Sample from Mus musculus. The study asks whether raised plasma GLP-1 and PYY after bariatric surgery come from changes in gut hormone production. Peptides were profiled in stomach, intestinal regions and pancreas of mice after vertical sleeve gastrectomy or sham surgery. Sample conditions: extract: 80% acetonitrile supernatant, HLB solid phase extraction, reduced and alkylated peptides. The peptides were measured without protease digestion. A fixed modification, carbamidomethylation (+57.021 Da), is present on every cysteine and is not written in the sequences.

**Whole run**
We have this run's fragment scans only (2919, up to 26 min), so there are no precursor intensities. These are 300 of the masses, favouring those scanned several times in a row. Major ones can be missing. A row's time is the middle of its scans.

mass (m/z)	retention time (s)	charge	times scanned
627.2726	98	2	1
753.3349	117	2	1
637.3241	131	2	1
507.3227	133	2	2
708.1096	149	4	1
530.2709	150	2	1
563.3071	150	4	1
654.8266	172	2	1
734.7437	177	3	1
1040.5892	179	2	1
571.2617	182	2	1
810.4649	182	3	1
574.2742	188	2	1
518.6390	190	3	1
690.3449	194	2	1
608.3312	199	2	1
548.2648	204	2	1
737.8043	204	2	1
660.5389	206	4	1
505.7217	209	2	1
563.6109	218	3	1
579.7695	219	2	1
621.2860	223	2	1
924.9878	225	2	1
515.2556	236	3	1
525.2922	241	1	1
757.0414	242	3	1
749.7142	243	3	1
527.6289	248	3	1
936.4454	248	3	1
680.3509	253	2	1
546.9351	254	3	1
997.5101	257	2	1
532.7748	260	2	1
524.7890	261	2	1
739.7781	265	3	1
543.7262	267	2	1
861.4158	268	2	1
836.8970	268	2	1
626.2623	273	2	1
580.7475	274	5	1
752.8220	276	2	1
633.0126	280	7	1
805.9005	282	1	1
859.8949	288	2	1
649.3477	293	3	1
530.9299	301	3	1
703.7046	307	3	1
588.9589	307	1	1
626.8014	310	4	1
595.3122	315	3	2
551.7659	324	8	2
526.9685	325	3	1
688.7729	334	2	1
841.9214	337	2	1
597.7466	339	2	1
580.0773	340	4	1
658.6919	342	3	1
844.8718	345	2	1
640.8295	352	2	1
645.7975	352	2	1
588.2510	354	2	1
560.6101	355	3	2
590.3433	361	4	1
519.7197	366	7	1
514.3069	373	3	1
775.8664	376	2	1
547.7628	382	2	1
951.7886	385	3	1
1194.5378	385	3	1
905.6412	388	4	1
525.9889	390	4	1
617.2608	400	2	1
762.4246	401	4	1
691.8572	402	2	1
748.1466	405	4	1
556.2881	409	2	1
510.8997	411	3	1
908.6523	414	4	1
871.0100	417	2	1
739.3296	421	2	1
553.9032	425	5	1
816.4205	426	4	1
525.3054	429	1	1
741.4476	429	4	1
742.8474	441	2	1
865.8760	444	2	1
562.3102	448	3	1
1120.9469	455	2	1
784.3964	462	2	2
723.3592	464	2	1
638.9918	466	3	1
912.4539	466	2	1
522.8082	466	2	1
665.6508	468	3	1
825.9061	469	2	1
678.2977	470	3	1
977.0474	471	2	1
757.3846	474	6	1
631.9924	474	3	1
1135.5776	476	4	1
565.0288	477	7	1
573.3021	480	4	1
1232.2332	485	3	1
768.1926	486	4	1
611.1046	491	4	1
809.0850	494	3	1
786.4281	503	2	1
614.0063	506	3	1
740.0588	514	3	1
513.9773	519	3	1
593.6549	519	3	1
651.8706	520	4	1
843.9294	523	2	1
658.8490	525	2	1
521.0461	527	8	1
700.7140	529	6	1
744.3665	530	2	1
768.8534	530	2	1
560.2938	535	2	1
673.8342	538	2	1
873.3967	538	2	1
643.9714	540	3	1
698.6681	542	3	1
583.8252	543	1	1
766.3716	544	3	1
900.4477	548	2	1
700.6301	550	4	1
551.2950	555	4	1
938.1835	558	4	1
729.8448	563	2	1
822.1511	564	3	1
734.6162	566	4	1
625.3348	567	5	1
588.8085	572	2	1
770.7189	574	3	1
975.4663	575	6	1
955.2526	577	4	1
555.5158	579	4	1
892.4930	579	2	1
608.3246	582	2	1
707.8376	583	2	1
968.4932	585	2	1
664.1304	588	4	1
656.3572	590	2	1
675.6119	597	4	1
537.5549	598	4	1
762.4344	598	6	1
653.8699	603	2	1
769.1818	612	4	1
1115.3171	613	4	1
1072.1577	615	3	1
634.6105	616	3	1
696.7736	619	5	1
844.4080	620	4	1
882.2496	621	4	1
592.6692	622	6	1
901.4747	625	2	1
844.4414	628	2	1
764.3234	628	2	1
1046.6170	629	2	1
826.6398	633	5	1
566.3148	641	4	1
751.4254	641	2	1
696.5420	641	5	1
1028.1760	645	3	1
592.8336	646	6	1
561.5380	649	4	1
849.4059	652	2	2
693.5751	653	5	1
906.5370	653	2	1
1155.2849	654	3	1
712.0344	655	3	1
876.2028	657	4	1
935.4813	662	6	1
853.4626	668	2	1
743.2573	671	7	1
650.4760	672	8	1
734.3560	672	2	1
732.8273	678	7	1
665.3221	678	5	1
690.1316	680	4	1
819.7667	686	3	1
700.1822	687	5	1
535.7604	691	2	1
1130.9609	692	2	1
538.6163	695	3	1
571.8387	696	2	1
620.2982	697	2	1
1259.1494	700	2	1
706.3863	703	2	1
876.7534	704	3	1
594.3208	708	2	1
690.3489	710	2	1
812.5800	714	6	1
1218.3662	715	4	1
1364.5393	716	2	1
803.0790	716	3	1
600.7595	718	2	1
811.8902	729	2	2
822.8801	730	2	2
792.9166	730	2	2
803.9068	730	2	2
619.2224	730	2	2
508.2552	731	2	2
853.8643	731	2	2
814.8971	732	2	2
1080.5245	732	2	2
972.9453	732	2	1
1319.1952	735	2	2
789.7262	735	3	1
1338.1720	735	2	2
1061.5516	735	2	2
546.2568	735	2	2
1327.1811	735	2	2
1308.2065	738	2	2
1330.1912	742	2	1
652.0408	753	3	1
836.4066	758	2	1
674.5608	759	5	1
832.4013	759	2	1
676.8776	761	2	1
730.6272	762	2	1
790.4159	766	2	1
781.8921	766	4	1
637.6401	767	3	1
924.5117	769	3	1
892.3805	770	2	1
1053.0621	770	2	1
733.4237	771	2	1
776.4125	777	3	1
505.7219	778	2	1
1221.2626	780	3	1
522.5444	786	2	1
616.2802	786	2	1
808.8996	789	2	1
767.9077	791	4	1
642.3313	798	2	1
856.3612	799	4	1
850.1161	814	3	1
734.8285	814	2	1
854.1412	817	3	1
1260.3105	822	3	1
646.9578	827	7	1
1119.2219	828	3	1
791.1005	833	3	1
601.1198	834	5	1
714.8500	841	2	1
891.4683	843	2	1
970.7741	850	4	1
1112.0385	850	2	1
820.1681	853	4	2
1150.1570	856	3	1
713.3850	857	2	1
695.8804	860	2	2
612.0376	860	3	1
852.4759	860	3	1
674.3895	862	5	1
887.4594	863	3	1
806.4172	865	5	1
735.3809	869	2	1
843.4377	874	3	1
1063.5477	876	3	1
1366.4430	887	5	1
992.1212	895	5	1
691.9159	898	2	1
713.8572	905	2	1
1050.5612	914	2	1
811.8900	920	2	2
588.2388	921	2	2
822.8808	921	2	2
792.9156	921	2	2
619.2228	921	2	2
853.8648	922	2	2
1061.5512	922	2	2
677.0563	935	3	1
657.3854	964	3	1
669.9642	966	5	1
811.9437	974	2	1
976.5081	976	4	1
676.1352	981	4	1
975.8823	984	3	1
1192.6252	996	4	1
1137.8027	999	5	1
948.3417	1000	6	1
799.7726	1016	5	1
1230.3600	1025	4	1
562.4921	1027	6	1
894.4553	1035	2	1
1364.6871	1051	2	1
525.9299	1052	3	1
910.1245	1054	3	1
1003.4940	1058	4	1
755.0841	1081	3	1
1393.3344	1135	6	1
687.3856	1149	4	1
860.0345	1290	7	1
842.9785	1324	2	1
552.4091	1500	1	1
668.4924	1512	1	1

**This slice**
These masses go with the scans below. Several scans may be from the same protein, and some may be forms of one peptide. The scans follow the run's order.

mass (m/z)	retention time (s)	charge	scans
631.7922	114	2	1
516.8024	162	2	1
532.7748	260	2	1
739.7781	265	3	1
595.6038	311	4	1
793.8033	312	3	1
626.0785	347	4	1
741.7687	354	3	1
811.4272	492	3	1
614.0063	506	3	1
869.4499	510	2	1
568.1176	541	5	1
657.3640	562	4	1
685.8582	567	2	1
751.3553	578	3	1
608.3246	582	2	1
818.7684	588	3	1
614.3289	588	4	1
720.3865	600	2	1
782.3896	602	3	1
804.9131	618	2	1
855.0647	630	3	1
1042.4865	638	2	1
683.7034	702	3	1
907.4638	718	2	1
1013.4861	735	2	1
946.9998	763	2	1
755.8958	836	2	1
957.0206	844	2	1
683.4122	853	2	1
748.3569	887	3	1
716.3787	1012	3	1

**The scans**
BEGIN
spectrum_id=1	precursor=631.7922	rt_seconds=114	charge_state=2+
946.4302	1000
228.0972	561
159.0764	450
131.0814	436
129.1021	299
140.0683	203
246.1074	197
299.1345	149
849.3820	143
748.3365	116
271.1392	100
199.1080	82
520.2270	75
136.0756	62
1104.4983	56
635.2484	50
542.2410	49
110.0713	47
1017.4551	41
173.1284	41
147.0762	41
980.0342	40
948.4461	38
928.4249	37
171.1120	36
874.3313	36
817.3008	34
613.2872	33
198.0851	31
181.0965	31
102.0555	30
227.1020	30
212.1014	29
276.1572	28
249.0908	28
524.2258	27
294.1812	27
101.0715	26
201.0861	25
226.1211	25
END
Matched peaks: 276.16 [y2 +EK], 520.23 [y4 +DE], 635.25 [y5 +D], 748.34 [y6 +L], 849.38 [y7 +T], 946.43 [y8 +P], 1017.46 [y9 +A], 1104.50 [y10 +S], 159.08 [b2 +SA], 246.11 [b3 +S], 129.10 [y1-18], 928.42 [y8-18], 228.10 [b3-18], 299.13 [b4-18], 131.08 [a2], 171.11 [internal PT-28], 181.10 [internal PT-18], 199.11 [internal PT], 542.24 [internal PTLDD], 102.06 [Imm-E]
Rank 1: SASAPTLDDEEK
How sure: confident, 99%

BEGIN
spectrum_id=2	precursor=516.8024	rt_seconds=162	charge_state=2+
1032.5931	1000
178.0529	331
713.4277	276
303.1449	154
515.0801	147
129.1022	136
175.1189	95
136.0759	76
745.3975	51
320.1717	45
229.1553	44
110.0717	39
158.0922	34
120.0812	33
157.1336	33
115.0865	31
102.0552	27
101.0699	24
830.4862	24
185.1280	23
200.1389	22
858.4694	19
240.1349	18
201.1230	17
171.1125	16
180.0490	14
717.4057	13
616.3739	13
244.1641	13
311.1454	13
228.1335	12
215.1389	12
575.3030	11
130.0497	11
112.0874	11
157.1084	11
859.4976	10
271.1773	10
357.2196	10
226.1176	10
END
Matched peaks: 175.12 [y1 +R], 616.37 [y6], 713.43 [y7 +P], 357.22 [y7^2+], 320.17 [b2 +YR], 575.30 [b5 +PGT], 745.40 [b7 +VA], 858.47 [b8 +L], 157.11 [y1-18], 158.09 [y1-17], 271.18 [y2-17], 303.14 [b2-17], 717.41 [a7], 830.49 [a8], 1032.59 [parent], 112.09 [Imm-R-17], 136.08 [Imm-Y]
Rank 1: YRPGTVALR
How sure: probable, 90%

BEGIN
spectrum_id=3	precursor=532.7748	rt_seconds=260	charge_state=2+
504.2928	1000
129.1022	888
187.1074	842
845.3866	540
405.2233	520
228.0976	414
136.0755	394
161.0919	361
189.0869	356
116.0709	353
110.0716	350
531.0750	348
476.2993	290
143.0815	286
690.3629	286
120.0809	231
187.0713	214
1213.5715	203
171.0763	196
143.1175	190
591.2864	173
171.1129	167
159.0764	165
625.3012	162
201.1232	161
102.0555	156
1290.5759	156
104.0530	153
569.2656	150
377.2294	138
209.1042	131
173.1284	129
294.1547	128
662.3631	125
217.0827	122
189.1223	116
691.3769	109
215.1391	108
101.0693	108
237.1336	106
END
Matched peaks: -
Rank 1: unassigned

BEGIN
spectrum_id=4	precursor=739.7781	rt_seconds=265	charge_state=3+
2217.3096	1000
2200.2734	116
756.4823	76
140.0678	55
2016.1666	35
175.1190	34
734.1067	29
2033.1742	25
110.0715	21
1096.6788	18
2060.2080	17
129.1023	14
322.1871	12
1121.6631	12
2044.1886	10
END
Matched peaks: 175.12 [y1 +R], 756.48 [y6], 2033.17 [y17], 322.19 [b3 +AIH], 1121.66 [b10], 2016.17 [y17-17], 734.11 [parent-17^3+], 2217.31 [parent], 110.07 [Imm-H]
Rank 1: AIHAKRVTIMPKDIQLARR
How sure: probable, 90%

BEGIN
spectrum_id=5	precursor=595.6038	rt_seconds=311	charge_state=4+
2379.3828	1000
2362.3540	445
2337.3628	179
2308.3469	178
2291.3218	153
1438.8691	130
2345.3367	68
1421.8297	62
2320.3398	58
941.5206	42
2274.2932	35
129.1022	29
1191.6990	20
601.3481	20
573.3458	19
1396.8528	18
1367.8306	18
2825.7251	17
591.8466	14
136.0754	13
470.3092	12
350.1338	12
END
Matched peaks: 1438.87 [y12], 470.31 [b4], 601.35 [b5 +M], 941.52 [b8 +PKD], 1421.83 [y12-17], 2379.38 [parent]
Rank 1: RVTIMPKDIQLARRIRGERA
How sure: possible, 60%

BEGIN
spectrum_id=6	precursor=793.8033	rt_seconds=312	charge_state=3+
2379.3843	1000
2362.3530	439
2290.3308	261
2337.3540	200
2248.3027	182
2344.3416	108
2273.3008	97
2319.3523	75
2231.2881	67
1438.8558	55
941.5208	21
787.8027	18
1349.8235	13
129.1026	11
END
Matched peaks: 1438.86 [y12], 941.52 [b8], 2290.33 [b19], 2273.30 [b19-17], 787.80 [parent-18^3+], 2379.38 [parent]
Rank 1: RVTIMPKDIQLARRIRGERA
How sure: possible, 60%

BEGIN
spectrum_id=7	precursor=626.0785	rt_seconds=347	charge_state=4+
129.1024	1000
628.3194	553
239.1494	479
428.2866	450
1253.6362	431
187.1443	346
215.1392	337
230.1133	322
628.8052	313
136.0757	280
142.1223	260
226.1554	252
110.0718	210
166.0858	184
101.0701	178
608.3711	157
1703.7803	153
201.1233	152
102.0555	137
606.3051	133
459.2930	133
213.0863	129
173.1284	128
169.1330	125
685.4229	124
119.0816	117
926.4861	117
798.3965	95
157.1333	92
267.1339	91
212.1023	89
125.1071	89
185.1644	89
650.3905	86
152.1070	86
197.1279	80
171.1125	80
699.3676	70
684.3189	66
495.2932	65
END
Matched peaks: 166.09 [y1 +F], 267.13 [y2 +T], 798.40 [y7], 926.49 [y8 +K], 1703.78 [y15], 215.14 [b2 +LT], 685.42 [b6], 197.13 [b2-18], 187.14 [a2], 459.29 [internal KTKT], 101.07 [Imm-Q]
Rank 1: LTQTKIITQDGDNFKTKTNSTF
How sure: probable, 90%

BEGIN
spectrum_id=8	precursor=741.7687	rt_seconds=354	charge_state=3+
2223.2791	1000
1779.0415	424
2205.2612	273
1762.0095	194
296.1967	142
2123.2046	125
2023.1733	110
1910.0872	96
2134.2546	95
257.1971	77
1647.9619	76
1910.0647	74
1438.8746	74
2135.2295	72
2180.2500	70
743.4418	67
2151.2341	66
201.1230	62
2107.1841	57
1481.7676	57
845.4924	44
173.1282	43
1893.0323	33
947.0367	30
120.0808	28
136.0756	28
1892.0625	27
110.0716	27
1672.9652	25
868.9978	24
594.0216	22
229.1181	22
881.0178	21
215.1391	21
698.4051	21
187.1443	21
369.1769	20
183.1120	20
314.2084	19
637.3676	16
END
Matched peaks: 1438.87 [y12], 1779.04 [y15 +PKD], 1910.09 [y16 +M], 637.37 [y16^3+], 2023.17 [y17 +I], 201.12 [b2 +VT], 314.21 [b3 +I], 2134.25 [b18], 1762.01 [y15-17], 881.02 [y15-18^2+], 1892.06 [y16-18], 947.04 [y16-17^2+], 2107.18 [y18-17], 183.11 [b2-18], 296.20 [b3-18], 173.13 [a2], 2223.28 [parent]
Rank 1: VTIMPKDIQLARRIRGERA
How sure: probable, 90%

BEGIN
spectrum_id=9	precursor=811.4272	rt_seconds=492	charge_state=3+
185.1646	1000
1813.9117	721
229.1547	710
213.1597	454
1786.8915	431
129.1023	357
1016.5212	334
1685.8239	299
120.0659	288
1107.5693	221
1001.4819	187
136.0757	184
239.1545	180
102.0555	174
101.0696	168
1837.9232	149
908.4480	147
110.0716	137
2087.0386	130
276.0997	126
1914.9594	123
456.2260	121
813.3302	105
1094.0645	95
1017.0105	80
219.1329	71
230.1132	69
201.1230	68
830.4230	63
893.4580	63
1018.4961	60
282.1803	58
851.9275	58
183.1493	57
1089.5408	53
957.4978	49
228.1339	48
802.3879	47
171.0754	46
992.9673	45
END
Matched peaks: 120.07 [y1 +T], 219.13 [y2 +V], 830.42 [y7], 1089.54 [y9 +QM], 1837.92 [y16], 1016.52 [y18^2+ +PP], 213.16 [b2 +VL], 1107.57 [b20^2+], 102.06 [y1-18], 201.12 [y2-18], 282.18 [b3-18], 185.16 [a2], 101.07 [Imm-Q], 110.07 [Imm-H]
Rank 1: VLSTPPHVQVGDIQMRPTEQVT
How sure: probable, 90%

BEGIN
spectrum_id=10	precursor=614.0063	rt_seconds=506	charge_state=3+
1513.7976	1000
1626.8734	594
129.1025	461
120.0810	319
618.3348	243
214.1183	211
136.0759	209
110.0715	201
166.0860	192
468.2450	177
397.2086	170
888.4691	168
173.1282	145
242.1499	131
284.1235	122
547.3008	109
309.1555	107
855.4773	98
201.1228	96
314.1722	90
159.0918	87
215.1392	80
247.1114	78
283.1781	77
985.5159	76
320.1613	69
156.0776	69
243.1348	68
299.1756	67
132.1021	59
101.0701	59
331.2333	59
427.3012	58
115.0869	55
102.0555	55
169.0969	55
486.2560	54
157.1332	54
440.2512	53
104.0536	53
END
Matched peaks: 166.09 [y1 +F], 320.16 [y3 +PG], 547.30 [y5 +AR], 618.33 [y6 +A], 888.47 [y10], 985.52 [y11 +P], 1513.80 [y16], 1626.87 [y17 +L], 214.12 [b3 +GGV], 855.48 [b9], 242.15 [internal LGA], 120.08 [Imm-F]
Rank 1: GGVLGARPFPGGGVAARPGF
How sure: probable, 90%

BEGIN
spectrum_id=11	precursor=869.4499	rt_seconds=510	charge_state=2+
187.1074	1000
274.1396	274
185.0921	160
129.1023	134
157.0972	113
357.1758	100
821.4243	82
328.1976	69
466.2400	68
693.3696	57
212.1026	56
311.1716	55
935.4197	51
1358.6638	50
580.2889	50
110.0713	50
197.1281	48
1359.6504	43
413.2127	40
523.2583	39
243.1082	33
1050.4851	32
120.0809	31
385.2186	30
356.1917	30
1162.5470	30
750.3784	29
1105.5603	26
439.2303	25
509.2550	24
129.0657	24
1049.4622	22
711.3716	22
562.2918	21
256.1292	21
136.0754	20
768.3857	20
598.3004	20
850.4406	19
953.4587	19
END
Matched peaks: 187.11 [y2 +PA], 274.14 [y3 +S], 129.07 [b2 +GA], 243.11 [b4 +GG], 356.19 [b5 +L], 413.21 [b6 +G], 711.37 [b10], 256.13 [y3-18], 466.24 [b7-18], 523.26 [b8-18], 580.29 [b9-18], 693.37 [b10-18], 821.42 [b12-18], 328.20 [a5], 385.22 [a6], 129.10 [internal GV-28], 157.10 [internal GV], 185.09 [internal SP]
Rank 1: GAGGLGAGGLGAGGLGAGGGVSPA
How sure: probable, 90%

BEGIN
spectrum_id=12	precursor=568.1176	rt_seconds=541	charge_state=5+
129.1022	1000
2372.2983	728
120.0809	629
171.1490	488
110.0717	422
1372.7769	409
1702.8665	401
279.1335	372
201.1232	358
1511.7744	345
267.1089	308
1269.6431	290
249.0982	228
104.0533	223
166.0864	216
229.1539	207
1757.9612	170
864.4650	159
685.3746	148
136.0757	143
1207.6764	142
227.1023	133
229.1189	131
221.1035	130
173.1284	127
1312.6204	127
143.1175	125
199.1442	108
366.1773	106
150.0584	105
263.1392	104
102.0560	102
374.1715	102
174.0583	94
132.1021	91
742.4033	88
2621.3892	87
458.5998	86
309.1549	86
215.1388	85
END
Matched peaks: 166.09 [y1 +F], 864.47 [y6], 1372.78 [y11], 1757.96 [y15], 2372.30 [y20], 199.14 [b2 +VV], 1207.68 [b21^2+], 742.40 [y12-18^2+], 2621.39 [y22-17], 171.15 [a2], 366.18 [internal VEH], 374.17 [internal PEF], 102.06 [Imm-E], 110.07 [Imm-H], 120.08 [Imm-F]
Rank 1: VVEHPEFLKAGKEPGLQIWRVEKF
How sure: probable, 90%

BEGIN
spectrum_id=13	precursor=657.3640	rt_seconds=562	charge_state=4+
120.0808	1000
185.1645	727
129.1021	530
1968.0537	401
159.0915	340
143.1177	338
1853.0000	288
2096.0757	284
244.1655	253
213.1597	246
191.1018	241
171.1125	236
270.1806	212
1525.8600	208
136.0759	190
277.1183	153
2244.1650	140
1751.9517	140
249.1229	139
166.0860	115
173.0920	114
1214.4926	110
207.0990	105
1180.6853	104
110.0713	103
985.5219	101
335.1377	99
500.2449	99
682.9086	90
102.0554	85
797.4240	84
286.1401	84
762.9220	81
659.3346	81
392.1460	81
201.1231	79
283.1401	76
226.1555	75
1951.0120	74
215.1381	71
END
Matched peaks: 244.17 [y2 +PK], 1180.69 [y10], 682.91 [y12^2+ +AI], 762.92 [y13^2+ +C], 1751.95 [y15 +NL], 1853.00 [y16 +T], 1968.05 [y17 +D], 2244.17 [y19 +FE], 213.16 [b2 +LV], 270.18 [b3 +G], 129.10 [y1-18], 226.16 [y2-18], 1951.01 [y17-17], 185.16 [a2], 143.12 [internal GL-28], 171.11 [internal GL], 201.12 [internal VT], 215.14 [internal TI], 249.12 [internal FE-28], 277.12 [internal FE], 392.15 [internal FED], 102.06 [Imm-E], 110.07 [Imm-H], 120.08 [Imm-F]
Rank 1: LVGLFEDTNLCAIHAKRVTIMPK
How sure: probable, 90%

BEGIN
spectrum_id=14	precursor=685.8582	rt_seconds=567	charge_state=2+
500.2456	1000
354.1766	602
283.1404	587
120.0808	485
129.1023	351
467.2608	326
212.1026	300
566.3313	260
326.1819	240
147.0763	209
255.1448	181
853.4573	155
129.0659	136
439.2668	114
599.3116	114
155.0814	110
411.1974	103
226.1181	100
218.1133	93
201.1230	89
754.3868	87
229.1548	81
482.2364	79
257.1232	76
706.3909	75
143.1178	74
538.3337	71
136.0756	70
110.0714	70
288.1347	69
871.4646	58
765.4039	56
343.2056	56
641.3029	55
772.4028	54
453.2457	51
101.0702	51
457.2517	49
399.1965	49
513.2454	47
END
Matched peaks: 147.08 [y2 +GA], 218.11 [y3 +A], 500.25 [y7], 599.31 [y8 +V], 772.40 [b9], 871.46 [b10 +V], 129.07 [y2-18], 288.13 [b3-18], 513.25 [b6-18], 641.30 [b8-18], 754.39 [b9-18], 853.46 [b10-18], 212.10 [internal PGG], 226.12 [internal PGA], 257.12 [internal GAGA], 283.14 [internal PGAG], 354.18 [internal PGAGA], 411.20 [internal PGGAAG], 467.26 [internal PGAGAL], 120.08 [Imm-F]
Rank 1: GTFPGAGALVPGGAAGA
How sure: probable, 90%

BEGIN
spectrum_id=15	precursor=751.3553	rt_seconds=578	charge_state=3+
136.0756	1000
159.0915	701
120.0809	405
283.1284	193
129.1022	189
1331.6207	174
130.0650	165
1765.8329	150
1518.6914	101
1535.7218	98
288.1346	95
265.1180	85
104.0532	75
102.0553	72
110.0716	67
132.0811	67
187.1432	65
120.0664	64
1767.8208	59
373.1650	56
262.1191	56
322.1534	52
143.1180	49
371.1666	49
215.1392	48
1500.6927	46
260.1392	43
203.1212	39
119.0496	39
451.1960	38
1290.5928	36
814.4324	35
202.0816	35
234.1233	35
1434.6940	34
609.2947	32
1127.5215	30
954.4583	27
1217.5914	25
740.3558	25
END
Matched peaks: 120.07 [y1 +T], 283.13 [y2 +Y], 814.43 [b7], 1217.59 [b11], 609.29 [b11^2+], 1331.62 [b12 +N], 1535.72 [b14 +FG], 102.06 [y1-18], 265.12 [y2-18], 451.20 [y3-18], 1518.69 [b14-17], 1765.83 [b16-18], 143.12 [a2], 202.08 [internal SN], 234.12 [internal NF-28], 260.14 [internal TW-28], 262.12 [internal NF], 288.13 [internal TW], 104.05 [Imm-M], 120.08 [Imm-F], 136.08 [Imm-Y], 159.09 [Imm-W]
Rank 1: GLRTKEEMSNANFGFTWYT
How sure: probable, 90%

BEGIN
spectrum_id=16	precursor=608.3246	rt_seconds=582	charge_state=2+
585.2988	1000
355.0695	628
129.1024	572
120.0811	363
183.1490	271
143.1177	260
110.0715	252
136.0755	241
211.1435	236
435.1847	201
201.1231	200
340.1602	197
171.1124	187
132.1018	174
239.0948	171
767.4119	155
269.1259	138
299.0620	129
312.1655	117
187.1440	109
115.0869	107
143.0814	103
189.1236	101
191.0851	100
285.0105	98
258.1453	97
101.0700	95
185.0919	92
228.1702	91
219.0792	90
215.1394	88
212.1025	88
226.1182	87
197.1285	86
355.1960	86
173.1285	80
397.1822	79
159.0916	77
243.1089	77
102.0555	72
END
Matched peaks: 132.10 [y1 +L], 189.12 [y2 +G], 585.30 [y8], 171.11 [b2 +GL], 258.15 [b3 +S], 355.20 [b4 +P], 767.41 [b8-18], 143.12 [a2], 212.10 [internal PGG], 243.11 [internal GGGA], 269.13 [internal PGGG], 340.16 [internal PGGGA], 397.18 [internal PGGGAG], 136.08 [Imm-Y]
Rank 1: GLSPIYPGGGAGGL
How sure: probable, 90%

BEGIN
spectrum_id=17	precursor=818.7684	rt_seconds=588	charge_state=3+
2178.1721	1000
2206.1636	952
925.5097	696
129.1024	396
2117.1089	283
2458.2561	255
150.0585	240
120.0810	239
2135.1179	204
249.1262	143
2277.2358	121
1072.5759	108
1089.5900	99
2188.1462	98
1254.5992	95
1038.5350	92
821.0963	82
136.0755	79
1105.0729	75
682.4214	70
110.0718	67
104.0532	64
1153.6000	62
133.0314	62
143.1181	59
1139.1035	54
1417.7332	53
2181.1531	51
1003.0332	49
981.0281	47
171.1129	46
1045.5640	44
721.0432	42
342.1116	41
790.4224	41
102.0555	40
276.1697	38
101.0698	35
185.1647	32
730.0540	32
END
Matched peaks: 150.06 [y1 +M], 249.13 [y2 +V], 1038.54 [y9], 1254.60 [y11 +TD], 682.42 [b6], 925.51 [b8 +QD], 1072.58 [b9 +F], 981.03 [b16^2+], 2135.12 [b18 +SS], 2206.16 [b19 +A], 2117.11 [b18-18], 2188.15 [b19-18], 185.16 [a2], 2178.17 [a19], 143.12 [internal AV-28], 171.11 [internal AV], 276.17 [internal FK], 101.07 [Imm-Q], 102.06 [Imm-E], 104.05 [Imm-M], 120.08 [Imm-F]
Rank 1: LVREIAQDFKTDLRFQSSAVM
How sure: probable, 90%

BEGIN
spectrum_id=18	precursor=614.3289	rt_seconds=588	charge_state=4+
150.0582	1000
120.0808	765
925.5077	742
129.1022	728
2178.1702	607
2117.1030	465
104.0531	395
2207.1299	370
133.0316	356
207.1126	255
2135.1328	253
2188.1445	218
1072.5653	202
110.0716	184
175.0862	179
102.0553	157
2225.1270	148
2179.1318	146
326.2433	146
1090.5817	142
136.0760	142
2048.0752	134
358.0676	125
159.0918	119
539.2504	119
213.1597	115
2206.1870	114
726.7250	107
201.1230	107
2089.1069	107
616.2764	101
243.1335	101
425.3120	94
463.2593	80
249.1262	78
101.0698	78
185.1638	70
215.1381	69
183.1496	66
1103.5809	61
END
The same neutral mass as scan 17, at another charge and at about the same time. Recurring here: scan 17's b8, b9, b18, b19, y1 and y2.
Matched peaks: 150.06 [y1 +M], 249.13 [y2 +V], 213.16 [b2 +LV], 925.51 [b8], 463.26 [b8^2+], 1072.57 [b9 +F], 2048.08 [b17], 2135.13 [b18 +S], 2206.19 [b19 +A], 1103.58 [b19^2+], 2225.13 [y19-17], 2117.10 [b18-18], 2188.14 [b19-18], 185.16 [a2], 2178.17 [a19], 215.14 [internal EI-28], 243.13 [internal EI], 101.07 [Imm-Q], 102.06 [Imm-E], 104.05 [Imm-M], 120.08 [Imm-F]
Rank 1: LVREIAQDFKTDLRFQSSAVM
How sure: probable, 90%

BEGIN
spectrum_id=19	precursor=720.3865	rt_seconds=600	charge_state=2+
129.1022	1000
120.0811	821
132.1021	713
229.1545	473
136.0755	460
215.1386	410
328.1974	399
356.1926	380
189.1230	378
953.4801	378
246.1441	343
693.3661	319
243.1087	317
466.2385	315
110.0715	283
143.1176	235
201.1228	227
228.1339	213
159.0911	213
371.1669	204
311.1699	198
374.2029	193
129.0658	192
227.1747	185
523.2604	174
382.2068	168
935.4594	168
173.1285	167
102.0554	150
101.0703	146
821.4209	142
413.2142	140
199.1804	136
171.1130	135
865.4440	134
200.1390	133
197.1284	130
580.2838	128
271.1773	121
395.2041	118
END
Matched peaks: 132.10 [y1 +L], 189.12 [y2 +G], 246.14 [y3 +G], 374.20 [y5 +GA], 129.07 [b2 +GA], 243.11 [b4 +GG], 356.19 [b5 +L], 413.21 [b6 +G], 953.48 [b14], 171.11 [y2-18], 228.13 [y3-18], 395.20 [b6-18], 466.24 [b7-18], 523.26 [b8-18], 580.28 [b9-18], 693.37 [b10-18], 821.42 [b12-18], 101.07 [a2], 328.20 [a5]
Rank 1: GAGGLGAGGLGAGGLGAGGL
How sure: probable, 90%

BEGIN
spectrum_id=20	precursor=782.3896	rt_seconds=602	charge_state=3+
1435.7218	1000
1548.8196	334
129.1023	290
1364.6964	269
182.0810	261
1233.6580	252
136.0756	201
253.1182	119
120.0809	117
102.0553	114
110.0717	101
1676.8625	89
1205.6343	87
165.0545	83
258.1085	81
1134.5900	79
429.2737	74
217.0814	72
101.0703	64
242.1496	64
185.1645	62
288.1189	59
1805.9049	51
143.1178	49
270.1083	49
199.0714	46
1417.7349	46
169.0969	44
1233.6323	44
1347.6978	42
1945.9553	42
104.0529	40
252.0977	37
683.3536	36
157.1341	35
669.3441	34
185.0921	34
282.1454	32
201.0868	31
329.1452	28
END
Matched peaks: 182.08 [y1 +Y], 253.12 [y2 +A], 1134.59 [b10], 1233.66 [b11 +V], 1364.70 [b12 +M], 1548.82 [b14 +AL], 1676.86 [b15 +Q], 1805.90 [b16 +E], 1417.73 [b13-18], 199.07 [internal TD-18], 201.09 [internal EA], 217.08 [internal TD], 242.15 [internal LQ], 258.11 [internal QE], 270.11 [internal EAS-18], 288.12 [internal EAS], 329.15 [internal QEA], 101.07 [Imm-Q], 102.06 [Imm-E], 104.05 [Imm-M], 120.08 [Imm-F], 136.08 [Imm-Y]
Rank 1: KTDLRFQSSAVMALQEASEAY
How sure: probable, 90%

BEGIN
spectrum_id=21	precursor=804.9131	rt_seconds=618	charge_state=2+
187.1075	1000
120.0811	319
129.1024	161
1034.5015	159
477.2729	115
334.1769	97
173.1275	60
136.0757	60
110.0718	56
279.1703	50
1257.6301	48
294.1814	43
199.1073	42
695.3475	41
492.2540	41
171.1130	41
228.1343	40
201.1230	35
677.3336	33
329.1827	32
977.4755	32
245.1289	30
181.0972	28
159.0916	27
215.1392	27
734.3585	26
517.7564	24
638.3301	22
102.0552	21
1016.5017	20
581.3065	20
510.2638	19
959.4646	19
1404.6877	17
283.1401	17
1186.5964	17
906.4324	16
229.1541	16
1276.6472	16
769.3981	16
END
Matched peaks: 187.11 [y2 +PA], 334.18 [y3 +F], 283.14 [b4], 510.26 [b7 +GGL], 695.35 [b10 +GGA], 906.43 [b13 +GPG], 977.48 [b14 +A], 1034.50 [b15 +G], 492.25 [b7-18], 677.33 [b10-18], 734.36 [b11-18], 959.46 [b14-18], 1016.50 [b15-18], 1186.60 [b17-18], 1257.63 [b18-18], 1404.69 [b19-18], 171.11 [internal GL], 228.13 [internal GGL], 245.13 [internal FP], 120.08 [Imm-F]
Rank 1: GAGPGGLGGAGPGAGLGAFPA
How sure: probable, 90%

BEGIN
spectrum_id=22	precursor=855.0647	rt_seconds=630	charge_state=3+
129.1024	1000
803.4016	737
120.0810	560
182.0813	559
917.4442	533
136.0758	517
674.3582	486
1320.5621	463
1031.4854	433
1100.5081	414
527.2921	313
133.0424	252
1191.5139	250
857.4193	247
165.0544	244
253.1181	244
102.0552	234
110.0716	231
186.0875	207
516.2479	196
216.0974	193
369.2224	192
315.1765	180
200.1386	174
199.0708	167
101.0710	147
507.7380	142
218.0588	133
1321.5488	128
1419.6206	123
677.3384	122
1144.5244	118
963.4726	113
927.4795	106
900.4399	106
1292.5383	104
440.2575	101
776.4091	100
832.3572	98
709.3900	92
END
Matched peaks: 182.08 [y1 +Y], 253.12 [y2 +A], 709.39 [y6], 927.48 [y8 +FA], 1144.52 [y10 +GC], 369.22 [b3 +(ac)-AVR], 440.26 [b4 +A], 527.29 [b5 +S], 674.36 [b6 +F], 803.40 [b7 +E], 917.44 [b8 +N], 1031.49 [b9 +N], 516.25 [b9^2+], 1191.51 [b10 +C], 1320.56 [b11 +E], 1419.62 [b12 +V], 507.74 [b9-17^2+], 186.09 [internal NA], 200.14 [internal AK], 216.10 [internal TN], 218.06 [internal GC], 315.18 [internal RAS], 102.06 [Imm-E], 120.08 [Imm-F], 133.04 [Imm-C(cam)], 136.08 [Imm-Y]
Rank 1: (ac)-AVRASFENNCEVGCFAKLTNAY
How sure: confident, 99%

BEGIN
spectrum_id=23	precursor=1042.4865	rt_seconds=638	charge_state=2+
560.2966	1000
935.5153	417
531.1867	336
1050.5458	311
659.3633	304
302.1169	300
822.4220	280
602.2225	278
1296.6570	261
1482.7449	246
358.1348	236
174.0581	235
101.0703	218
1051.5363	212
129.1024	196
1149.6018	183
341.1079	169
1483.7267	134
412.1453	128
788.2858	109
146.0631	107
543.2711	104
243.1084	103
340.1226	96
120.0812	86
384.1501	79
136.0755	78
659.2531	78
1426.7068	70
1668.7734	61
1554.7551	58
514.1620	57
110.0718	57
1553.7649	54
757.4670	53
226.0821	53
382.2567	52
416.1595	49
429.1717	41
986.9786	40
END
Matched peaks: 560.30 [y4], 659.36 [y5 +V], 822.42 [y6 +Y], 935.52 [y7 +L], 1050.55 [y8 +D], 1149.60 [y9 +V], 1296.66 [y10 +F], 1482.74 [y12 +GE], 1553.76 [y13 +A], 1668.77 [y14 +D], 174.06 [b1 +(ac)-M], 302.12 [b2 +Q], 416.16 [b3 +N], 531.19 [b4 +D], 602.22 [b5 +A], 659.25 [b6 +G], 788.29 [b7 +E], 543.27 [y4-17], 514.16 [b4-17], 146.06 [a1], 243.11 [internal QN], 358.13 [internal QND], 382.26 [internal PRK], 429.17 [internal QNDA], 101.07 [Imm-Q], 120.08 [Imm-F], 136.08 [Imm-Y], 1554.76 [y13 M+1]
Rank 1: (ac)-MQNDAGEFVDLYVPRKC
How sure: confident, 99%

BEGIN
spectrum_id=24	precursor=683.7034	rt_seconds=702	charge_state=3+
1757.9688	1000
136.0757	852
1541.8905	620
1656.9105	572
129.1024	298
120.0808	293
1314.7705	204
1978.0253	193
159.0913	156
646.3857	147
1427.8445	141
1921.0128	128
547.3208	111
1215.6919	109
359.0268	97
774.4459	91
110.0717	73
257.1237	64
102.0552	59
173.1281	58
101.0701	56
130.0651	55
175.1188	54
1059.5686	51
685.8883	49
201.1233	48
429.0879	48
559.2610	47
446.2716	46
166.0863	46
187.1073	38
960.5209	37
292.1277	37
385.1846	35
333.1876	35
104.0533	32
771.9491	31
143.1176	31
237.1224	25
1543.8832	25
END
Matched peaks: 175.12 [y1 +R], 333.19 [y3 +GT], 446.27 [y4 +I], 547.32 [y5 +T], 646.39 [y6 +V], 774.45 [y7 +Q], 960.52 [y8 +W], 1215.69 [y10 +RV], 1314.77 [y11 +V], 1427.84 [y12 +L], 1541.89 [y13 +N], 1656.91 [y14 +D], 1757.97 [y15 +T], 1921.01 [y16 +Y], 1978.03 [y17 +G], 292.13 [b3 +AGY], 101.07 [a2], 173.13 [internal VT-28], 201.12 [internal VT], 136.08 [Imm-Y], 159.09 [Imm-W]
Rank 1: AGYTDNLVRVWQVTIGTR
How sure: confident, 99%

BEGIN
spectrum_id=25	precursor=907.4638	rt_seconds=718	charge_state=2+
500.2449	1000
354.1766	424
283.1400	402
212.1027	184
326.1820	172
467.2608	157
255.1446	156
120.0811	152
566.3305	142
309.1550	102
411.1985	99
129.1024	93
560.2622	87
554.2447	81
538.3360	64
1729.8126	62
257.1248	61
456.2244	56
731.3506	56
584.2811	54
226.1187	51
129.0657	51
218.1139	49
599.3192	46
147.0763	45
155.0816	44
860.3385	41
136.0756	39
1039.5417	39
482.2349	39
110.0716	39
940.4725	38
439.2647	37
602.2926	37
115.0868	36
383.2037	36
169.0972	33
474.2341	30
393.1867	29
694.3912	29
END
Compared with scan 14, the neutral mass is about 443.21 Da heavier. Recurring here: that scan's y2, y3, y7 and y8.
Matched peaks: 147.08 [y2 +GA], 218.11 [y3 +A], 500.24 [y7], 599.32 [y8 +V], 129.07 [b2 +GA], 602.29 [b7], 584.28 [b7-18], 731.35 [b8-18], 212.10 [internal PGG], 226.12 [internal PAG], 257.12 [internal GAGA], 283.14 [internal PGAG], 354.18 [internal PGAGA], 411.20 [internal PGGAAG], 467.26 [internal PGAGAL], 474.23 [internal PAGTF], 120.08 [Imm-F]
Rank 1: GAFPAGTFPGAGALVPGGAAGA
How sure: probable, 90%

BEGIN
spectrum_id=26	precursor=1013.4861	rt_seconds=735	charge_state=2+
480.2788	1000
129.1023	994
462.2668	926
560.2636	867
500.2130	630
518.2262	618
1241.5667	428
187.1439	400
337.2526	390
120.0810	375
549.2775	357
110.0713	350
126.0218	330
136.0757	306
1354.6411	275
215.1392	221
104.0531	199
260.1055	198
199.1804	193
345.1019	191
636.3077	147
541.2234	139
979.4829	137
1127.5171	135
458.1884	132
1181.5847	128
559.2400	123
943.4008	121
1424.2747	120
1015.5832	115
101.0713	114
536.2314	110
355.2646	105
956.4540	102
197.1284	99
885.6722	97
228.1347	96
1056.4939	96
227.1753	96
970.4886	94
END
Matched peaks: 549.28 [y4], 636.31 [y5 +S], 943.40 [y7 +CF], 1056.49 [y8 +L], 1127.52 [y9 +A], 1241.57 [y10 +N], 1354.64 [y11 +I], 215.14 [b2 +TL], 559.24 [b6], 970.49 [b10], 197.13 [b2-18], 541.22 [b6-18], 187.14 [a2], 345.10 [internal DGGD], 120.08 [Imm-F], 136.08 [Imm-Y]
Rank 1: TLDGGDIINALCFSPNRY
How sure: probable, 90%

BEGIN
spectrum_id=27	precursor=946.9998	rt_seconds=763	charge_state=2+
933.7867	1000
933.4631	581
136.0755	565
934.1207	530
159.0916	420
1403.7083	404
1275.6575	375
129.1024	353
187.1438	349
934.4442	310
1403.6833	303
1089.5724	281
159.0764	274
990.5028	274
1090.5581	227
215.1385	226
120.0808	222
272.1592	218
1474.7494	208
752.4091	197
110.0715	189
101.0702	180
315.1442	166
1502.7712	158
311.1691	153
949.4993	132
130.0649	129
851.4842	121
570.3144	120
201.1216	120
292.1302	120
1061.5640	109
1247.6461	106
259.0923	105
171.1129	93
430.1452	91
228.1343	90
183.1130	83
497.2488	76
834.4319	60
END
Matched peaks: 292.13 [b3 +AGY], 990.50 [b9], 1089.57 [b10 +V], 1275.66 [b11 +W], 1403.71 [b12 +Q], 1502.77 [b13 +V], 159.08 [y2-18], 272.16 [y3-18], 101.07 [a2], 570.31 [internal RVWQ], 136.08 [Imm-Y], 159.09 [Imm-W]
Rank 1: AGYTDNLVRVWQVTIGT
How sure: probable, 90%

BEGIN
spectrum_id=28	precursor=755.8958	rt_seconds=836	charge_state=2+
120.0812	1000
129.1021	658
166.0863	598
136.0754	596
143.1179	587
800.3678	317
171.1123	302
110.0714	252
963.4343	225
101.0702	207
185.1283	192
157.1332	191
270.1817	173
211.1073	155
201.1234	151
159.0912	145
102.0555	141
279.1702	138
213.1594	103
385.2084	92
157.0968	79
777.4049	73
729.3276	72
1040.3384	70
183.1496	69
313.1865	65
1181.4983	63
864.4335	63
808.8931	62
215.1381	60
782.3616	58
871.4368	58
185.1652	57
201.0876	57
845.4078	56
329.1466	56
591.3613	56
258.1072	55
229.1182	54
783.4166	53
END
Matched peaks: 166.09 [y1 +F], 279.17 [y2 +L], 185.13 [b2 +AL], 313.19 [b3 +Q], 800.37 [b8], 963.43 [b9 +Y], 782.36 [b8-18], 157.13 [a2], 129.10 [internal VG-28], 143.12 [internal GL-28], 157.10 [internal VG], 171.11 [internal GL], 185.17 [internal LV-28], 201.09 [internal EA], 213.16 [internal LV], 258.11 [internal QE], 270.18 [internal LVG], 329.15 [internal QEA], 101.07 [Imm-Q], 102.06 [Imm-E], 120.08 [Imm-F], 136.08 [Imm-Y]
Rank 1: ALQEASEAYLVGLF
How sure: confident, 99%

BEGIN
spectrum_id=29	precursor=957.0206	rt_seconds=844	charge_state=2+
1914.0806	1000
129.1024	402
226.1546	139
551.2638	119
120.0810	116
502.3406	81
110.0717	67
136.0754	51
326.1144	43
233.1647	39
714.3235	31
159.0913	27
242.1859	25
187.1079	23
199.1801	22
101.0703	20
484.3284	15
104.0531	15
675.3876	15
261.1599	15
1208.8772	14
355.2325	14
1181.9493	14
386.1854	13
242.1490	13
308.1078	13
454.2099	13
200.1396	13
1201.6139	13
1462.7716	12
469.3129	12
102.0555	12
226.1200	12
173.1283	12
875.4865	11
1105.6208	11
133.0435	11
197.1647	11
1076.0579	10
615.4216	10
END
Matched peaks: 326.11 [y2 +CF], 454.21 [y3 +K], 551.26 [y4 +P], 714.32 [y5 +Y], 261.16 [b2 +FL], 502.34 [b4 +KI], 615.42 [b5 +I], 308.11 [y2-18], 484.33 [b4-18], 233.16 [a2], 355.23 [internal IIQ], 386.19 [internal PKC], 101.07 [Imm-Q], 120.08 [Imm-F], 133.04 [Imm-C(cam)], 136.08 [Imm-Y]
Rank 1: FLKIIQLLDDYPKCF
How sure: confident, 99%

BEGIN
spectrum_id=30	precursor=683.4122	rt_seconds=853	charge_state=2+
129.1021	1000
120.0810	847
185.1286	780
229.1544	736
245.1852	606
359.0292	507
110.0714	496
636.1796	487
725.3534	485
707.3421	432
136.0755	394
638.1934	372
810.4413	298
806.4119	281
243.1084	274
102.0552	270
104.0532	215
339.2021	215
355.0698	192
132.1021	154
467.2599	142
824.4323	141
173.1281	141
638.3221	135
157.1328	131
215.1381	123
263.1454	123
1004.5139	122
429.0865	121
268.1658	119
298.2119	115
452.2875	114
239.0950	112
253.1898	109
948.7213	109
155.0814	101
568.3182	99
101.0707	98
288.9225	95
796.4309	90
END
Matched peaks: -
Rank 1: unidentified

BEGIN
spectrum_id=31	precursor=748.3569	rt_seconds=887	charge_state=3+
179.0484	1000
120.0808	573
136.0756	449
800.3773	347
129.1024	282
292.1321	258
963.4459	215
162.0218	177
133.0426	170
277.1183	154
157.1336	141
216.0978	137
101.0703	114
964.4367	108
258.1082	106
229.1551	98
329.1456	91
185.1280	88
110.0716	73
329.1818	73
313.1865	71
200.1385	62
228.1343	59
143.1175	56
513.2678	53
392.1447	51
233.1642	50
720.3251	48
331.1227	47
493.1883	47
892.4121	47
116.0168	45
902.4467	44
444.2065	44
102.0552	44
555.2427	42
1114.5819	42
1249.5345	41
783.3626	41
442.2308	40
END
Against scan 28, this peptide measures about 732.27 Da heavier. Recurring here: scan 28's b2, b3, b8 and b9.
Matched peaks: 179.05 [y1 +C], 292.13 [y2 +L], 185.13 [b2 +AL], 313.19 [b3 +Q], 442.23 [b4 +E], 513.27 [b5 +A], 800.38 [b8 +SEA], 963.45 [b9 +Y], 157.13 [a2], 200.14 [internal NL-28], 216.10 [internal TN], 228.13 [internal NL], 258.11 [internal QE], 277.12 [internal FE], 329.15 [internal QEA], 329.18 [internal TNL], 331.12 [internal DTN], 392.14 [internal FED], 444.21 [internal DTNL], 101.07 [Imm-Q], 102.06 [Imm-E], 120.08 [Imm-F], 133.04 [Imm-C(cam)], 136.08 [Imm-Y]
Rank 1: ALQEASEAYLVGLFEDTNLC
How sure: probable, 90%

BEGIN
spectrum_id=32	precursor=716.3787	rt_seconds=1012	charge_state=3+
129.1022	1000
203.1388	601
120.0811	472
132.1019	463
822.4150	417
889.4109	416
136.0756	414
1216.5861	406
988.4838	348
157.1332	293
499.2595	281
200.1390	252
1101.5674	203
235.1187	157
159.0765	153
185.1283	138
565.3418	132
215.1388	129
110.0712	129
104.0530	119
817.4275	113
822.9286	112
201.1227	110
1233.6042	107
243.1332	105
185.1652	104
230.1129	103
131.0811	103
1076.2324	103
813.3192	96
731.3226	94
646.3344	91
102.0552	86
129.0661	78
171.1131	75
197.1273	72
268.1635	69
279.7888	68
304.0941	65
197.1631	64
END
Matched peaks: 132.10 [y1 +I], 203.14 [y2 +A], 499.26 [b4], 646.33 [b5 +F], 889.41 [b7 +QD], 988.48 [b8 +V], 1101.57 [b9 +L], 1216.59 [b10 +D], 822.42 [b14^2+], 185.13 [y2-18], 171.11 [internal GI], 304.09 [internal DMG], 104.05 [Imm-M], 120.08 [Imm-F]
Rank 1: RNLDFQDVLDKLADMGIAI
How sure: confident, 99%

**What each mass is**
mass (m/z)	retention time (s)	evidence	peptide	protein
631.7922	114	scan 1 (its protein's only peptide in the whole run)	SASAPTLDDEEK	Mzb1 (rests on one peptide)
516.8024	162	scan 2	YRPGTVALR	H3c2 (or a close relative)
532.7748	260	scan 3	unassigned	-
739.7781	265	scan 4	AIHAKRVTIMPKDIQLARR	H3c2 (or a close relative)
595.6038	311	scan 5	RVTIMPKDIQLARRIRGERA (uncertain)	H3c2 (or a close relative), if the peptide is right
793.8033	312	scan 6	RVTIMPKDIQLARRIRGERA (uncertain)	H3c2 (or a close relative), if the peptide is right
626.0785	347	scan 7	LTQTKIITQDGDNFKTKTNSTF	Rbp2
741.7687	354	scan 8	VTIMPKDIQLARRIRGERA	H3c2 (or a close relative)
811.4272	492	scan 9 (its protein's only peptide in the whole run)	VLSTPPHVQVGDIQMRPTEQVT	Dhrs11 (rests on one peptide)
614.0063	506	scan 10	GGVLGARPFPGGGVAARPGF	Eln
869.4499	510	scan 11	GAGGLGAGGLGAGGLGAGGGVSPA	Eln
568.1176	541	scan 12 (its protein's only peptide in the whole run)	VVEHPEFLKAGKEPGLQIWRVEKF	Gsn (rests on one peptide)
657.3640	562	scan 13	LVGLFEDTNLCAIHAKRVTIMPK	H3c2 (or a close relative)
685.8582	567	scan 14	GTFPGAGALVPGGAAGA	Eln
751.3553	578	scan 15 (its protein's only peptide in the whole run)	GLRTKEEMSNANFGFTWYT	Ndufa13 (rests on one peptide)
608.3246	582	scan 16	GLSPIYPGGGAGGL	Eln
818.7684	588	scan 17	LVREIAQDFKTDLRFQSSAVM	H3c2 (or a close relative)
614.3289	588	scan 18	LVREIAQDFKTDLRFQSSAVM	H3c2 (or a close relative)
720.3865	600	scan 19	GAGGLGAGGLGAGGLGAGGL	Eln
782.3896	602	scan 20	KTDLRFQSSAVMALQEASEAY	H3c2
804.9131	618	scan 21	GAGPGGLGGAGPGAGLGAFPA	Eln
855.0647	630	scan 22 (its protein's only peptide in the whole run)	(ac)-AVRASFENNCEVGCFAKLTNAY	Eif6 (rests on one peptide)
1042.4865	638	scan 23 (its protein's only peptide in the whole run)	(ac)-MQNDAGEFVDLYVPRKC	Rps21 (rests on one peptide)
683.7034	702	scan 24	AGYTDNLVRVWQVTIGTR	Rack1
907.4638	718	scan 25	GAFPAGTFPGAGALVPGGAAGA	Eln
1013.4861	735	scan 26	TLDGGDIINALCFSPNRY	Rack1
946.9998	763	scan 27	AGYTDNLVRVWQVTIGT	Rack1
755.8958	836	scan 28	ALQEASEAYLVGLF	H3c2 (or a close relative)
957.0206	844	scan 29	FLKIIQLLDDYPKCF	Rplp0
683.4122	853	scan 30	unassigned	-
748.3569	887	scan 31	ALQEASEAYLVGLFEDTNLC	H3c2 (or a close relative)
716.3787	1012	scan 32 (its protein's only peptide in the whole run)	RNLDFQDVLDKLADMGIAI	Rtcb (rests on one peptide)

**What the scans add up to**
- Scans 2, 4, 8, 13, 17, 18, 20, 28 and 31: 8 peptides of Histone H3.2 (H3c2, P84228). These scans cover residues 42-50 and 71-136 of its 136 residues. 7 of the peptides could also come from a close relative. Scans 5 and 6 may belong here too.
- Scans 10, 11, 14, 16, 19, 21 and 25: 7 peptides of Elastin (Eln, P54320). These scans cover residues 81-118, 731-750, 756-779 and 793-826 of its 860 residues.
- Scans 24, 26 and 27: 3 peptides of Small ribosomal subunit protein RACK1 (Rack1, P68040). These scans cover residues 229-246 and 300-317 of its 317 residues.